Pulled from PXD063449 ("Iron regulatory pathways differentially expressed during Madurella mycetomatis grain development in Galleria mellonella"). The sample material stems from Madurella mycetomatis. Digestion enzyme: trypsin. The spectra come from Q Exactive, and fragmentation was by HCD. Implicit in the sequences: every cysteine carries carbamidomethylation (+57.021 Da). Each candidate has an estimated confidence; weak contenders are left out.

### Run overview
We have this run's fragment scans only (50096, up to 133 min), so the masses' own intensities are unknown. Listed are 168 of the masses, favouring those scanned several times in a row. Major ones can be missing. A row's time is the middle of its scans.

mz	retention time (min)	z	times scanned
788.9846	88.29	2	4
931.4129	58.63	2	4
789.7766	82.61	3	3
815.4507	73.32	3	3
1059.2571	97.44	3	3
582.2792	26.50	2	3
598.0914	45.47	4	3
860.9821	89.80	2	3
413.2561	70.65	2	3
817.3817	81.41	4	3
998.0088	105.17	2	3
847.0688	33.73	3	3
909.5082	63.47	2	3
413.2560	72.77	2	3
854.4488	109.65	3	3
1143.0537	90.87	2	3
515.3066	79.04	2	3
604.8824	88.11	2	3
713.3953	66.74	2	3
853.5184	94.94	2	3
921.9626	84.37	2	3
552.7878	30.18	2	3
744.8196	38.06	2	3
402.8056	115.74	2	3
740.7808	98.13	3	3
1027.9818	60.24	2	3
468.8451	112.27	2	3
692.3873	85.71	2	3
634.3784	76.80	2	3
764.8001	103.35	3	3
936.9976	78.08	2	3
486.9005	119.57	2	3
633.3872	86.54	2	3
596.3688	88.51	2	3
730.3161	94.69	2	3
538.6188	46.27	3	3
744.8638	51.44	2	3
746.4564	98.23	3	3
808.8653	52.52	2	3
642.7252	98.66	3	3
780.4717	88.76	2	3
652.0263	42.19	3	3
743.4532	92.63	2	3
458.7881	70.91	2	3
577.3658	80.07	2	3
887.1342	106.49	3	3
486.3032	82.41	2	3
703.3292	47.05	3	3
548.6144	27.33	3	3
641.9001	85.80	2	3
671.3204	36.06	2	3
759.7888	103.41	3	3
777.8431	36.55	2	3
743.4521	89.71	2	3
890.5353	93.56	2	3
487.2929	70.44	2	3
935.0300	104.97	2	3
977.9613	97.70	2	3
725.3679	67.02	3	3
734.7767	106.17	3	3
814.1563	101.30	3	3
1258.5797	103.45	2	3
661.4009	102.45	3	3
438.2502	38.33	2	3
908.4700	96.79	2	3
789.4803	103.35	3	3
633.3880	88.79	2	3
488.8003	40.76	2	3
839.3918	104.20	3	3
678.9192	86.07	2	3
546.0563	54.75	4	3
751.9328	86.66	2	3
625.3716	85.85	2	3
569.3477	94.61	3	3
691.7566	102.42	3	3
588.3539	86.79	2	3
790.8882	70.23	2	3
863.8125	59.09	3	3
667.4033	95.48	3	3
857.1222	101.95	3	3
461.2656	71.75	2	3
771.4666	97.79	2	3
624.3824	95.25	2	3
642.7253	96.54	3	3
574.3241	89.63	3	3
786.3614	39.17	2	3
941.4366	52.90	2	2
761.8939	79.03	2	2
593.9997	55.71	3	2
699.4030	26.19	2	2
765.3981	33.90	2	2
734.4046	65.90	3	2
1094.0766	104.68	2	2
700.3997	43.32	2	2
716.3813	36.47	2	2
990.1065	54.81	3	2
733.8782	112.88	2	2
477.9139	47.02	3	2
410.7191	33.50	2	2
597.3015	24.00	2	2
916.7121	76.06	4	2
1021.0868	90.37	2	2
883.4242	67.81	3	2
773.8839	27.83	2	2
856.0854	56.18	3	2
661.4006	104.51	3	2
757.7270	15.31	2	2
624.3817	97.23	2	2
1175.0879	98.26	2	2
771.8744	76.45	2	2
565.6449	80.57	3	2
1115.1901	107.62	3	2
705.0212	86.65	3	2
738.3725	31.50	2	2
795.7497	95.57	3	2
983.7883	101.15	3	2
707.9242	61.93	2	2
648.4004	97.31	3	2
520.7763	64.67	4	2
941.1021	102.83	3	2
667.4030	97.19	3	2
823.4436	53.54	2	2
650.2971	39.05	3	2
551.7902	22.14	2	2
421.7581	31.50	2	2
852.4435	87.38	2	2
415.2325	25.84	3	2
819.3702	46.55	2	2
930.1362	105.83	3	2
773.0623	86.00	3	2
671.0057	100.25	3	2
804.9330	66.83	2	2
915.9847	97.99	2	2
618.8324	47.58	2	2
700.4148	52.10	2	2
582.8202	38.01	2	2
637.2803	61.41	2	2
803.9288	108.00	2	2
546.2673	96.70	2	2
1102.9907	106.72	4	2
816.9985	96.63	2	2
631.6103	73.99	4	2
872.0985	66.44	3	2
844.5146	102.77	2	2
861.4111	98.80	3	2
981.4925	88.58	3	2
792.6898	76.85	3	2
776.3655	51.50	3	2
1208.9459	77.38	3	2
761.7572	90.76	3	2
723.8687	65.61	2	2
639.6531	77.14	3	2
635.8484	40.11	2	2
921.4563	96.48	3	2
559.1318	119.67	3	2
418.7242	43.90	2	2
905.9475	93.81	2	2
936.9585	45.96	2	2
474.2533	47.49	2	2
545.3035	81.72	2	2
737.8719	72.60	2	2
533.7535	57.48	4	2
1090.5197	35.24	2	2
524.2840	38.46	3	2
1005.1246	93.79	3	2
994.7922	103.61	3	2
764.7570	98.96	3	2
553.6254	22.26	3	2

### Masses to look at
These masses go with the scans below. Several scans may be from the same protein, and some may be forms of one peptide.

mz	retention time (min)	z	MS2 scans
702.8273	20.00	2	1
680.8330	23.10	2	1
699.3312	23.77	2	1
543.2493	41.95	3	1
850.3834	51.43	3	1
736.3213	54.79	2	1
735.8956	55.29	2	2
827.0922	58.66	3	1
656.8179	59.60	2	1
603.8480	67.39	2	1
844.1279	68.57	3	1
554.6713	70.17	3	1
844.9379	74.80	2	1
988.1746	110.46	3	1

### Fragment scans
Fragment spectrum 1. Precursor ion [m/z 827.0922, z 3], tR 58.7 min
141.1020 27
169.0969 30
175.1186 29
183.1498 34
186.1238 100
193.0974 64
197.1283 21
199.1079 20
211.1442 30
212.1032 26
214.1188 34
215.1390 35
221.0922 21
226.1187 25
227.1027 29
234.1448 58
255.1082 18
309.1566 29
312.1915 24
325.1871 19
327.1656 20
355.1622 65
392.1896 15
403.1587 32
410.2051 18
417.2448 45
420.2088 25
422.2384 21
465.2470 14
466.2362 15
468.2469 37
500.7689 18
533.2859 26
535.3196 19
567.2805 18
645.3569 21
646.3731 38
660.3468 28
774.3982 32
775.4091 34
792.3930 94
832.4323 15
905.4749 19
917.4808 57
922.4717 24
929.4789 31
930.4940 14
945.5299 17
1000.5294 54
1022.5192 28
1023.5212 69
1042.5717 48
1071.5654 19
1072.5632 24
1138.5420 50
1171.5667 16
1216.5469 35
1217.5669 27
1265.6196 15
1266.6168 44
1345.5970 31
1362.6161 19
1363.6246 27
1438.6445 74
Shortlist: {"GYNPLTPPNLLQHEIPQTTMSK": "probable, 90%"}
From: Phospho-2-dehydro-3-deoxyheptonate aldolase (MMYC01_202819, A0A175W7X7)
Matched peaks:
- 193.0974: a2
- 221.0922: b2
- 234.1448: y2
- 466.2362: y4
- 567.2805: y5
- 792.3930: y7
- 905.4749: y8
- 917.4808: y16²⁺

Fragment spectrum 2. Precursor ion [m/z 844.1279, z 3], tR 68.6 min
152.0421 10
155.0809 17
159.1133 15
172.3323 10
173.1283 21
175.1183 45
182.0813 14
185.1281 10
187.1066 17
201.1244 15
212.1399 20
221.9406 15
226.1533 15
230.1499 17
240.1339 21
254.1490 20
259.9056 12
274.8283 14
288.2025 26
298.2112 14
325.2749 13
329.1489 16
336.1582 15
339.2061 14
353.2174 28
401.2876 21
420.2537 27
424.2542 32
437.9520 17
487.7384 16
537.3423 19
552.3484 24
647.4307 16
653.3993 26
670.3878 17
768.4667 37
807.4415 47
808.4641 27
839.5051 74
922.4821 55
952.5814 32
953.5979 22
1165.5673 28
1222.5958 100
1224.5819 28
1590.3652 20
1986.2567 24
Shortlist: {"SVTKPGVVAIVGTVGNEDCFVILR": "confident, 99%"}
From: Phospho-2-dehydro-3-deoxyheptonate aldolase (MMYC01_202819, A0A175W7X7)
Matched peaks:
- 155.0809: internal-PG
- 159.1133: a2
- 173.1283: internal-VT-CO
- 175.1183: y1
- 185.1281: internal-AI
- 187.1066: b2
- 201.1244: internal-VT
- 212.1399: internal-TK-H2O
- 226.1533: internal-KP
- 230.1499: internal-TK
- 254.1490: internal-PGV
- 288.2025: y2
- 353.2174: internal-PGVV
- 401.2876: y3
- 420.2537: b9²⁺
- 424.2542: internal-PGVVA
- 537.3423: internal-PGVVAI
- 647.4307: y5
- 768.4667: b8
- 807.4415: y6
- 839.5051: b9
- 922.4821: y7
- 952.5814: b10
- 1165.5673: y9
- 1222.5958: y10

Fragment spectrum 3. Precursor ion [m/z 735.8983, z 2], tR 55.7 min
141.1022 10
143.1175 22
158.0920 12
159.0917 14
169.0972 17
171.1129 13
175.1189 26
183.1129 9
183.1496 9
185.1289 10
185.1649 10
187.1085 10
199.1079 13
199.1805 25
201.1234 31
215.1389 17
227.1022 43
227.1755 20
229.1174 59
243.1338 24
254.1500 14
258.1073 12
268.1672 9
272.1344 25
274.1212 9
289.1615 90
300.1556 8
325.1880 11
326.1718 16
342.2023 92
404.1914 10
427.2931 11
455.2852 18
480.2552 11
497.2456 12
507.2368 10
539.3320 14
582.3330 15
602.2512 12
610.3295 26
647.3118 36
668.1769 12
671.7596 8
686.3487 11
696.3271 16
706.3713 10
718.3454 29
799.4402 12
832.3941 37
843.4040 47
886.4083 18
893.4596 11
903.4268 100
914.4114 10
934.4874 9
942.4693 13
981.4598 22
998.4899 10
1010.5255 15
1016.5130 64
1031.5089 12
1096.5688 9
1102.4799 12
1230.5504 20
Shortlist: {"LDLLIANAGSVDNR": "confident, 99%"}
From: 15-hydroxyprostaglandin dehydrogenase [NAD(+)] (MMYC01_210537, A0A175VNN1)
Matched peaks:
- 158.0920: y1-NH3
- 169.0972: internal-SV-H2O
- 175.1189: y1
- 185.1289: internal-IA
- 187.1085: internal-SV
- 199.1805: internal-LL-CO
- 201.1234: a2
- 227.1755: internal-LL
- 229.1174: b2
- 272.1344: y2-NH3
- 289.1615: y2
- 342.2023: b3
- 404.1914: y3
- 427.2931: a4
- 455.2852: b4
- 647.3118: y6
- 718.3454: y7
- 832.3941: y8
- 886.4083: y9-NH3
- 903.4268: y9
- 998.4899: y10-H2O
- 1016.5130: y10

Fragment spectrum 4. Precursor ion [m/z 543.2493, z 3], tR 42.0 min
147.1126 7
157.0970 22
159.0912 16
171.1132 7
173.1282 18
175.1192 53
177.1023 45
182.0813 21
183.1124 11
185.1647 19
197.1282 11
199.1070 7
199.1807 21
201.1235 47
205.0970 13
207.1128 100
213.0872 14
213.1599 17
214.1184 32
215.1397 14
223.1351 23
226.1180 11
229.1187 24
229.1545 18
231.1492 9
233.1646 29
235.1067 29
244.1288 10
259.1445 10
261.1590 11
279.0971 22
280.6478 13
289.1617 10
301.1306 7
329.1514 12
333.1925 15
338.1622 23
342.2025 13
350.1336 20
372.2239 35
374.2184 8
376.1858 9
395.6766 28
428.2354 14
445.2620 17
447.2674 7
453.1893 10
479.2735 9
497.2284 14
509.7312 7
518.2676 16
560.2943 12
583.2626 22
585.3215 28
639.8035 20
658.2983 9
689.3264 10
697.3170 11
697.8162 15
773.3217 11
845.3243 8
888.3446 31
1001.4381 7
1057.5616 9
Shortlist: {"AYDLFIDDDDNRR": "confident, 99%"}
From: 15-hydroxyprostaglandin dehydrogenase [NAD(+)] (MMYC01_210537, A0A175VNN1)
Matched peaks:
- 175.1192: y1
- 201.1235: internal-DL-CO
- 207.1128: a2
- 223.1351: y3²⁺
- 229.1187: internal-DL
- 233.1646: internal-LF-CO
- 235.1067: b2
- 261.1590: internal-LF
- 279.0971: internal-YD
- 280.6478: y4²⁺
- 329.1514: y5-H2O²⁺
- 338.1622: y5²⁺
- 350.1336: b3
- 376.1858: internal-DLF
- 395.6766: y6²⁺
- 428.2354: y3-NH3
- 445.2620: y3
- 453.1893: y7²⁺
- 509.7312: y8²⁺
- 560.2943: y4
- 583.2626: y9²⁺
- 639.8035: y10²⁺
- 658.2983: y5-NH3
- 697.3170: y11²⁺
- 697.8162: y11²⁺+i
- 773.3217: y6-NH3
- 888.3446: y7-NH3
- 1001.4381: y8-NH3

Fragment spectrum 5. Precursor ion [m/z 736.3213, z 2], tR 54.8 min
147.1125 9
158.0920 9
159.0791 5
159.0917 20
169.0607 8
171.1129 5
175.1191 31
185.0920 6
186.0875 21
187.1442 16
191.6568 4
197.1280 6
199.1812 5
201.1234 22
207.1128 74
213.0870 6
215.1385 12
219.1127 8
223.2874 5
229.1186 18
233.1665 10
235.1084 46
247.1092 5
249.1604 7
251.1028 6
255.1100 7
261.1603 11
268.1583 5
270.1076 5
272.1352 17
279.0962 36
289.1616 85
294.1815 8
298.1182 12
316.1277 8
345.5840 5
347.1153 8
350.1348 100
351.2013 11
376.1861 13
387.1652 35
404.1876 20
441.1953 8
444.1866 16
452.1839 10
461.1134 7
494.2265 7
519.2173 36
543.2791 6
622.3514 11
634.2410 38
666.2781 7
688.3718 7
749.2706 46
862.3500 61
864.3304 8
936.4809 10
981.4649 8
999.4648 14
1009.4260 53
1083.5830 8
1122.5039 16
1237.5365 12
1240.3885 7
Compared with scan 4, this peptide measures about 156.10 Da lighter. Shared peaks include scan 4's b2, b3 and y1. Shifted by that mass: that scan's y3 to 289.1616 (y2 here), y4 to 404.1876 (y3 here).
Shortlist: {"AYDLFIDDDDNR": "confident, 99%"}
From: 15-hydroxyprostaglandin dehydrogenase [NAD(+)] (MMYC01_210537, A0A175VNN1)
Matched peaks:
- 158.0920: y1-NH3
- 175.1191: y1
- 201.1234: internal-DL-CO
- 207.1128: a2
- 229.1186: internal-DL
- 233.1665: internal-LF-CO
- 235.1084: b2
- 251.1028: internal-YD-CO
- 261.1603: internal-LF
- 272.1352: y2-NH3
- 279.0962: internal-YD
- 289.1616: y2
- 350.1348: b3
- 376.1861: internal-DLF
- 387.1652: y3-NH3
- 404.1876: y3
- 461.1134: internal-DDDD
- 519.2173: y4
- 634.2410: y5
- 749.2706: y6
- 862.3500: y7
- 1009.4260: y8
- 1122.5039: y9
- 1237.5365: y10

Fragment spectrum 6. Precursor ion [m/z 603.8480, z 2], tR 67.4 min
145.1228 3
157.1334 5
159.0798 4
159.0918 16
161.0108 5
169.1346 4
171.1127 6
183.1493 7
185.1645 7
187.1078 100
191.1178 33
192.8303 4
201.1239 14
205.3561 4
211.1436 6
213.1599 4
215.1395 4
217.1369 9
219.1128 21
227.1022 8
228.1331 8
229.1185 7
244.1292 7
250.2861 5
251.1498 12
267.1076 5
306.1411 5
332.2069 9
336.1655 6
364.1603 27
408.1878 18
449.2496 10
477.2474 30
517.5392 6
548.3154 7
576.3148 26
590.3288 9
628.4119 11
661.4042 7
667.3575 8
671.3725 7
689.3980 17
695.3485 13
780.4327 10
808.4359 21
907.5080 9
Shortlist: {"AFLPEHLVLPA": "confident, 98%"}
From: 15-hydroxyprostaglandin dehydrogenase [NAD(+)] (MMYC01_210537, A0A175VNN1)
Matched peaks:
- 187.1078: y2
- 191.1178: a2
- 219.1128: b2
- 364.1603: internal-PEH
- 477.2474: internal-LPEH
- 576.3148: internal-PEHLV
- 667.3575: a6
- 689.3980: internal-PEHLVL
- 695.3485: b6
- 808.4359: b7
- 907.5080: b8

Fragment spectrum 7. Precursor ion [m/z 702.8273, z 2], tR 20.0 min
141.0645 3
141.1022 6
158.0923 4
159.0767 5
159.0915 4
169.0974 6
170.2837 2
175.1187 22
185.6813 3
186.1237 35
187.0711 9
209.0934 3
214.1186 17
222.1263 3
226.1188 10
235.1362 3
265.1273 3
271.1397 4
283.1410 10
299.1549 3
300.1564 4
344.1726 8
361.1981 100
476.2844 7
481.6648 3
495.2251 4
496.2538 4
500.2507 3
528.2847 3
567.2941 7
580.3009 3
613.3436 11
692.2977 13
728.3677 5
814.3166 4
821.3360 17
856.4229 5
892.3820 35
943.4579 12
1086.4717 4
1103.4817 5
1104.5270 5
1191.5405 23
Shortlist: {"NVGNKAESEDWR": "confident, 99%"}
From: Phospho-2-dehydro-3-deoxyheptonate aldolase (MMYC01_202819, A0A175W7X7)
Matched peaks:
- 158.0923: y1-NH3
- 159.0915: immonium W
- 175.1187: y1
- 186.1237: a2
- 214.1186: b2
- 271.1397: b3
- 344.1726: y2-NH3
- 361.1981: y2
- 496.2538: b5-NH3
- 567.2941: b6-NH3
- 692.2977: y5
- 821.3360: y6
- 892.3820: y7
- 1191.5405: y10

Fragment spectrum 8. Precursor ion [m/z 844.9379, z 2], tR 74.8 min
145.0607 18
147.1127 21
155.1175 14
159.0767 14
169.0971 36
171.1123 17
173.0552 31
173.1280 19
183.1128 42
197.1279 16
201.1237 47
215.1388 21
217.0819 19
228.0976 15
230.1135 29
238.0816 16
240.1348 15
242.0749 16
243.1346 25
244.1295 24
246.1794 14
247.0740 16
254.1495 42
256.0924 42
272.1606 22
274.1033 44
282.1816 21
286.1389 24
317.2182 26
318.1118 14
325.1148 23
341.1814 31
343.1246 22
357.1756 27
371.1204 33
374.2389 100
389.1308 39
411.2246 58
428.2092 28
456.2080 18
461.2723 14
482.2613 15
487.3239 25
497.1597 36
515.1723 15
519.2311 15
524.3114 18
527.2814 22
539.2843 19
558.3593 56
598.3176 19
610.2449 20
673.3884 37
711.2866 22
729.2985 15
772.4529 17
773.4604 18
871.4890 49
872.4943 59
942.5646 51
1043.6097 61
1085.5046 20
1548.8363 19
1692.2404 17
Shortlist: {"N[Deamidated]GTDGSLTVAVDAIGAVK": "confident, 98%"}
From: Phospho-2-dehydro-3-deoxyheptonate aldolase (MMYC01_202819, A0A175W7X7)
Matched peaks:
- 145.0607: a2
- 147.1127: y1
- 173.0552: b2
- 246.1794: y2
- 254.1495: internal-TVA-H2O
- 256.0924: b3-H2O
- 272.1606: internal-TVA
- 274.1033: b3
- 286.1389: internal-AVD
- 317.2182: y3
- 357.1756: internal-AVDA
- 371.1204: b4-H2O
- 374.2389: y4
- 389.1308: b4
- 487.3239: y5
- 515.1723: b6-H2O
- 558.3593: y6
- 673.3884: y7
- 729.2985: b8-H2O
- 772.4529: y8
- 942.5646: y10
- 1043.6097: y11

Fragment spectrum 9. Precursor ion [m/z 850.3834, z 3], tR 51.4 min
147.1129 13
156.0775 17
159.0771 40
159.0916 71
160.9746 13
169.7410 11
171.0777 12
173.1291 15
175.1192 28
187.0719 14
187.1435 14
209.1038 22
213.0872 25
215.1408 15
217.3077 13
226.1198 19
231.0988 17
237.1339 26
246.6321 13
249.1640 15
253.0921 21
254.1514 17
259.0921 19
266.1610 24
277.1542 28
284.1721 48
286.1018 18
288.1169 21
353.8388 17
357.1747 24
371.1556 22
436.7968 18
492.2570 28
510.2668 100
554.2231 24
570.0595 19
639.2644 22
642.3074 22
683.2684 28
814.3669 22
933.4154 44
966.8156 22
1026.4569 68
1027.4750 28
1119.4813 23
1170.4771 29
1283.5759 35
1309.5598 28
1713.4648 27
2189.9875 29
Shortlist: {"TGETVETAHDELFWYEMPEHK": "probable, 90%"}
From: 15-hydroxyprostaglandin dehydrogenase [NAD(+)] (MMYC01_210537, A0A175VNN1)
Matched peaks:
- 147.1129: y1
- 159.0771: b2
- 159.0916: immonium W
- 246.6321: y4-H2O²⁺
- 266.1610: y2-H2O
- 284.1721: y2
- 288.1169: b3
- 371.1556: b4-H2O
- 492.2570: y4-H2O
- 510.2668: y4
- 933.4154: y7
- 1119.4813: y8
- 1283.5759: b12

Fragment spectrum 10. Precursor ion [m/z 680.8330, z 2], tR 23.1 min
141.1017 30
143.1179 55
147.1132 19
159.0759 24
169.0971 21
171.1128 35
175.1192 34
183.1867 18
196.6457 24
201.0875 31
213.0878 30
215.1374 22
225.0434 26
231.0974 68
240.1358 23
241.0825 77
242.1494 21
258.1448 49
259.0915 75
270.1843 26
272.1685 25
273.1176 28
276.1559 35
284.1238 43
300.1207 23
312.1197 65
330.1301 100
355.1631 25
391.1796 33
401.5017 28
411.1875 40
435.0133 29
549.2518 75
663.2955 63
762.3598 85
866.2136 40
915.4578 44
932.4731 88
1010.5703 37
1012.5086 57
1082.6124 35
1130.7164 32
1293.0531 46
Shortlist: {"EEAVAVVNGTDEK": "confident, 99%"}
From: Phospho-2-dehydro-3-deoxyheptonate aldolase (MMYC01_202819, A0A175W7X7)
Matched peaks:
- 143.1179: internal-AV-CO
- 147.1132: y1
- 159.0759: internal-GT
- 171.1128: internal-AV
- 201.0875: internal-EA
- 231.0974: a2
- 241.0825: b2-H2O
- 242.1494: internal-AVA
- 258.1448: y2-H2O
- 259.0915: b2
- 273.1176: internal-NGT
- 276.1559: y2
- 312.1197: b3-H2O
- 330.1301: b3
- 391.1796: y3
- 411.1875: b4-H2O
- 549.2518: y5
- 663.2955: y6
- 762.3598: y7
- 932.4731: y9

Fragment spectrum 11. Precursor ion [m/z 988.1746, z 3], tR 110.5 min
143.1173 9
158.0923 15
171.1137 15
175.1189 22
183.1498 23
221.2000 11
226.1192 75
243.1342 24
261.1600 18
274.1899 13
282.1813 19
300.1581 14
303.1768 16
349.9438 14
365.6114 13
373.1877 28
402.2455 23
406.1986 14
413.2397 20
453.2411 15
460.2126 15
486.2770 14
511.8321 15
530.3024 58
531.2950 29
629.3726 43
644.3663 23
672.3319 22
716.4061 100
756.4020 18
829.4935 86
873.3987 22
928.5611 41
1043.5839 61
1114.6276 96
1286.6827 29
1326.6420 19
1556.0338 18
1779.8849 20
Shortlist: {"GMPIASEM[Oxidation]LDTISPQFLADVLSVGAVGAR at M+1": "possible, 50%", "GM[Oxidation]PIASEMLDTISPQFLADVLSVGAVGAR at M+1": "possible, 40%"}
The doubt is over which residue is modified.
From: Phospho-2-dehydro-3-deoxyheptonate aldolase (MMYC01_202819, A0A175W7X7)
Matched peaks (first sequence):
- 143.1173: internal-AV-CO
- 158.0923: y1-NH3
- 171.1137: internal-AV
- 175.1189: y1
- 226.1192: internal-PQ
- 261.1600: internal-FL
- 282.1813: internal-PIA
- 303.1768: y3
- 373.1877: internal-PQF
- 402.2455: y4
- 530.3024: y6
- 629.3726: y7
- 672.3319: internal-PQFLAD
- 716.4061: y8
- 829.4935: y9
- 928.5611: y10
- 1043.5839: y11
- 1114.6276: y12

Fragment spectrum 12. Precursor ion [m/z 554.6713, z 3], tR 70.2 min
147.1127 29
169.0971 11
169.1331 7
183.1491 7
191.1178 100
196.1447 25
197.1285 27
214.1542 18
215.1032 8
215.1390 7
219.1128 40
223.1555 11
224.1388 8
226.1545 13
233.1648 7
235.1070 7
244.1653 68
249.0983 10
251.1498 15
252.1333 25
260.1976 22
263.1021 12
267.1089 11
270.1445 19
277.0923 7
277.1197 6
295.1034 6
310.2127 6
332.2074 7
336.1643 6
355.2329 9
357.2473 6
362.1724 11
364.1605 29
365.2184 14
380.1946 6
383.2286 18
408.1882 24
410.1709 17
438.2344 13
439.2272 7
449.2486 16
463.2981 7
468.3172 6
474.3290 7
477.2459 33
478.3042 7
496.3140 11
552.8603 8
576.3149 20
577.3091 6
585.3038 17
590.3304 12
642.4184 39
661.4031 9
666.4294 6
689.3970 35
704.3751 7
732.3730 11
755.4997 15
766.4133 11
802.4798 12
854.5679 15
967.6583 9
Shortlist: {"AFLPEHLVLPATILK": "confident, 99%"}
From: 15-hydroxyprostaglandin dehydrogenase [NAD(+)] (MMYC01_210537, A0A175VNN1)
Matched peaks:
- 147.1127: y1
- 191.1178: a2
- 219.1128: b2
- 252.1333: internal-PAT-H2O
- 260.1976: y2
- 270.1445: internal-PAT
- 310.2127: internal-VLP
- 364.1605: internal-PEH
- 380.1946: internal-EHL
- 383.2286: internal-LPAT
- 474.3290: y4
- 477.2459: internal-LPEH
- 496.3140: internal-PATIL
- 552.8603: y10²⁺
- 576.3149: internal-PEHLV
- 642.4184: y6
- 689.3970: internal-PEHLVL
- 755.4997: y7
- 854.5679: y8
- 967.6583: y9

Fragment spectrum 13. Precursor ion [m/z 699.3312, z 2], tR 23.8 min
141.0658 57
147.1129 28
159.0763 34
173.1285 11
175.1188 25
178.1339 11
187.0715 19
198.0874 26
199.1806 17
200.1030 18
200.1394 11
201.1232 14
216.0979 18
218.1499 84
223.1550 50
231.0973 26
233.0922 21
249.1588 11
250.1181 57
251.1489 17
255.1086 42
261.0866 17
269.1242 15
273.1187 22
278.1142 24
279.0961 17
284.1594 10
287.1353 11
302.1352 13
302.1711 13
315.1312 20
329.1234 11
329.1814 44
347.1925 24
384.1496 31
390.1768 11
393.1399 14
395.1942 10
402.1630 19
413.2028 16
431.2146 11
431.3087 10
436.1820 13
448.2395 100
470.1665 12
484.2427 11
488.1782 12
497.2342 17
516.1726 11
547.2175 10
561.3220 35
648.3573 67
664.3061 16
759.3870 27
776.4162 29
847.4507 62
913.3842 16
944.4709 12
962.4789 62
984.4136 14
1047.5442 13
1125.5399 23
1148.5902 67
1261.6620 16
Shortlist: {"GTNYDAQSITEAK": "confident, 99%"}
From: Phospho-2-dehydro-3-deoxyheptonate aldolase (MMYC01_202819, A0A175W7X7)
Matched peaks:
- 141.0658: b2-H2O
- 147.1129: y1
- 159.0763: b2
- 187.0715: internal-DA
- 198.0874: internal-TN-H2O
- 200.1030: internal-AQ
- 200.1394: y2-H2O
- 201.1232: y2-NH3
- 216.0979: internal-TN
- 218.1499: y2
- 231.0973: internal-TE
- 250.1181: internal-NY-CO
- 255.1086: b3-H2O
- 269.1242: internal-AQS-H2O
- 273.1187: b3
- 278.1142: internal-NY
- 279.0961: internal-YD
- 284.1594: internal-SIT-H2O
- 287.1353: internal-AQS
- 302.1352: internal-TEA
- 302.1711: internal-SIT
- 315.1312: internal-DAQ
- 329.1814: y3-H2O
- 347.1925: y3
- 393.1399: internal-NYD
- 402.1630: internal-DAQS
- 431.2146: y4-NH3
- 436.1820: b4
- 448.2395: y4
- 561.3220: y5
- 648.3573: y6
- 759.3870: y7-NH3
- 776.4162: y7
- 847.4507: y8
- 944.4709: y9-H2O
- 962.4789: y9
- 1125.5399: y10

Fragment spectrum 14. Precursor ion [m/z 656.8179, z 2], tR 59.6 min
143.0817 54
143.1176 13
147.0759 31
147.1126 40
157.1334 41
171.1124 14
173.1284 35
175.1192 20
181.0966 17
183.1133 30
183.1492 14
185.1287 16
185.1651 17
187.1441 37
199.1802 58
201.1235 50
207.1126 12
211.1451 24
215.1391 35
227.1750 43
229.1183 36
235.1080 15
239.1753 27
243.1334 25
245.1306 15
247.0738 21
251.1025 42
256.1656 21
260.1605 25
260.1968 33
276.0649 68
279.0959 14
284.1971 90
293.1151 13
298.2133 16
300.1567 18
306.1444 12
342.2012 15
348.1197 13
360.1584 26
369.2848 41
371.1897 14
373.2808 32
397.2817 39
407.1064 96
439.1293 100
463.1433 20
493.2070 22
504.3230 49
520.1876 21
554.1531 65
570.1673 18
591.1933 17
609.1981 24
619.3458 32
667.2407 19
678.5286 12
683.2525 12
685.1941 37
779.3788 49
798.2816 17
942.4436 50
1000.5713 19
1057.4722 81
Shortlist: {"AALDYCDMLLK": "confident, 99%"}
From: Phospho-2-dehydro-3-deoxyheptonate aldolase (MMYC01_202819, A0A175W7X7)
Matched peaks:
- 143.0817: b2
- 147.1126: y1
- 256.1656: b3
- 260.1968: y2
- 300.1567: internal-ALD
- 360.1584: internal-DML
- 371.1897: b4
- 373.2808: y3
- 407.1064: internal-CDM
- 439.1293: internal-DYC
- 504.3230: y4
- 520.1876: internal-CDML
- 554.1531: internal-DYCD
- 570.1673: internal-YCDM
- 619.3458: y5
- 779.3788: y6
- 942.4436: y7
- 1057.4722: y8

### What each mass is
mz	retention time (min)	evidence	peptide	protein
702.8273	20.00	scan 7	NVGNKAESEDWR	Phospho-2-dehydro-3-deoxyheptonate aldolase (A0A175W7X7)
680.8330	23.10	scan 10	EEAVAVVNGTDEK	Phospho-2-dehydro-3-deoxyheptonate aldolase (A0A175W7X7)
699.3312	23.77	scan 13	GTNYDAQSITEAK	Phospho-2-dehydro-3-deoxyheptonate aldolase (A0A175W7X7)
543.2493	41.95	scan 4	AYDLFIDDDDNRR	15-hydroxyprostaglandin dehydrogenase [NAD(+)] (A0A175VNN1)
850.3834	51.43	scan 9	TGETVETAHDELFWYEMPEHK	15-hydroxyprostaglandin dehydrogenase [NAD(+)] (A0A175VNN1)
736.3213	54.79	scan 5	AYDLFIDDDDNR	15-hydroxyprostaglandin dehydrogenase [NAD(+)] (A0A175VNN1)
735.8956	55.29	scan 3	LDLLIANAGSVDNR	15-hydroxyprostaglandin dehydrogenase [NAD(+)] (A0A175VNN1)
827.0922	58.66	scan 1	GYNPLTPPNLLQHEIPQTTMSK	Phospho-2-dehydro-3-deoxyheptonate aldolase (A0A175W7X7)
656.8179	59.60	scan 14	AALDYCDMLLK	Phospho-2-dehydro-3-deoxyheptonate aldolase (A0A175W7X7)
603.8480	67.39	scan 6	AFLPEHLVLPA	15-hydroxyprostaglandin dehydrogenase [NAD(+)] (A0A175VNN1)
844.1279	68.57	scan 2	SVTKPGVVAIVGTVGNEDCFVILR	Phospho-2-dehydro-3-deoxyheptonate aldolase (A0A175W7X7)
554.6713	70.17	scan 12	AFLPEHLVLPATILK	15-hydroxyprostaglandin dehydrogenase [NAD(+)] (A0A175VNN1)
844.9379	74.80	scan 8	N[Deamidated]GTDGSLTVAVDAIGAVK	Phospho-2-dehydro-3-deoxyheptonate aldolase (A0A175W7X7)
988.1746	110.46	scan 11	GMPIASEM[Oxidation]LDTISPQFLADVLSVGAVGAR at M+1 (site uncertain)	Phospho-2-dehydro-3-deoxyheptonate aldolase (A0A175W7X7)

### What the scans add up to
- Scans 1, 2, 7, 8, 10, 11, 13 and 14: 8 peptides of Phospho-2-dehydro-3-deoxyheptonate aldolase (MMYC01_202819, A0A175W7X7). These scans cover residues 11-22, 25-46, 54-66, 83-93, 152-180, 202-219, 226-249 and 254-266 of its 376 residues.
- Scans 3, 4, 5, 6, 9 and 12: 6 peptides of 15-hydroxyprostaglandin dehydrogenase [NAD(+)] (MMYC01_210537, A0A175VNN1). These scans cover residues 86-99 and 215-263 of its 314 residues.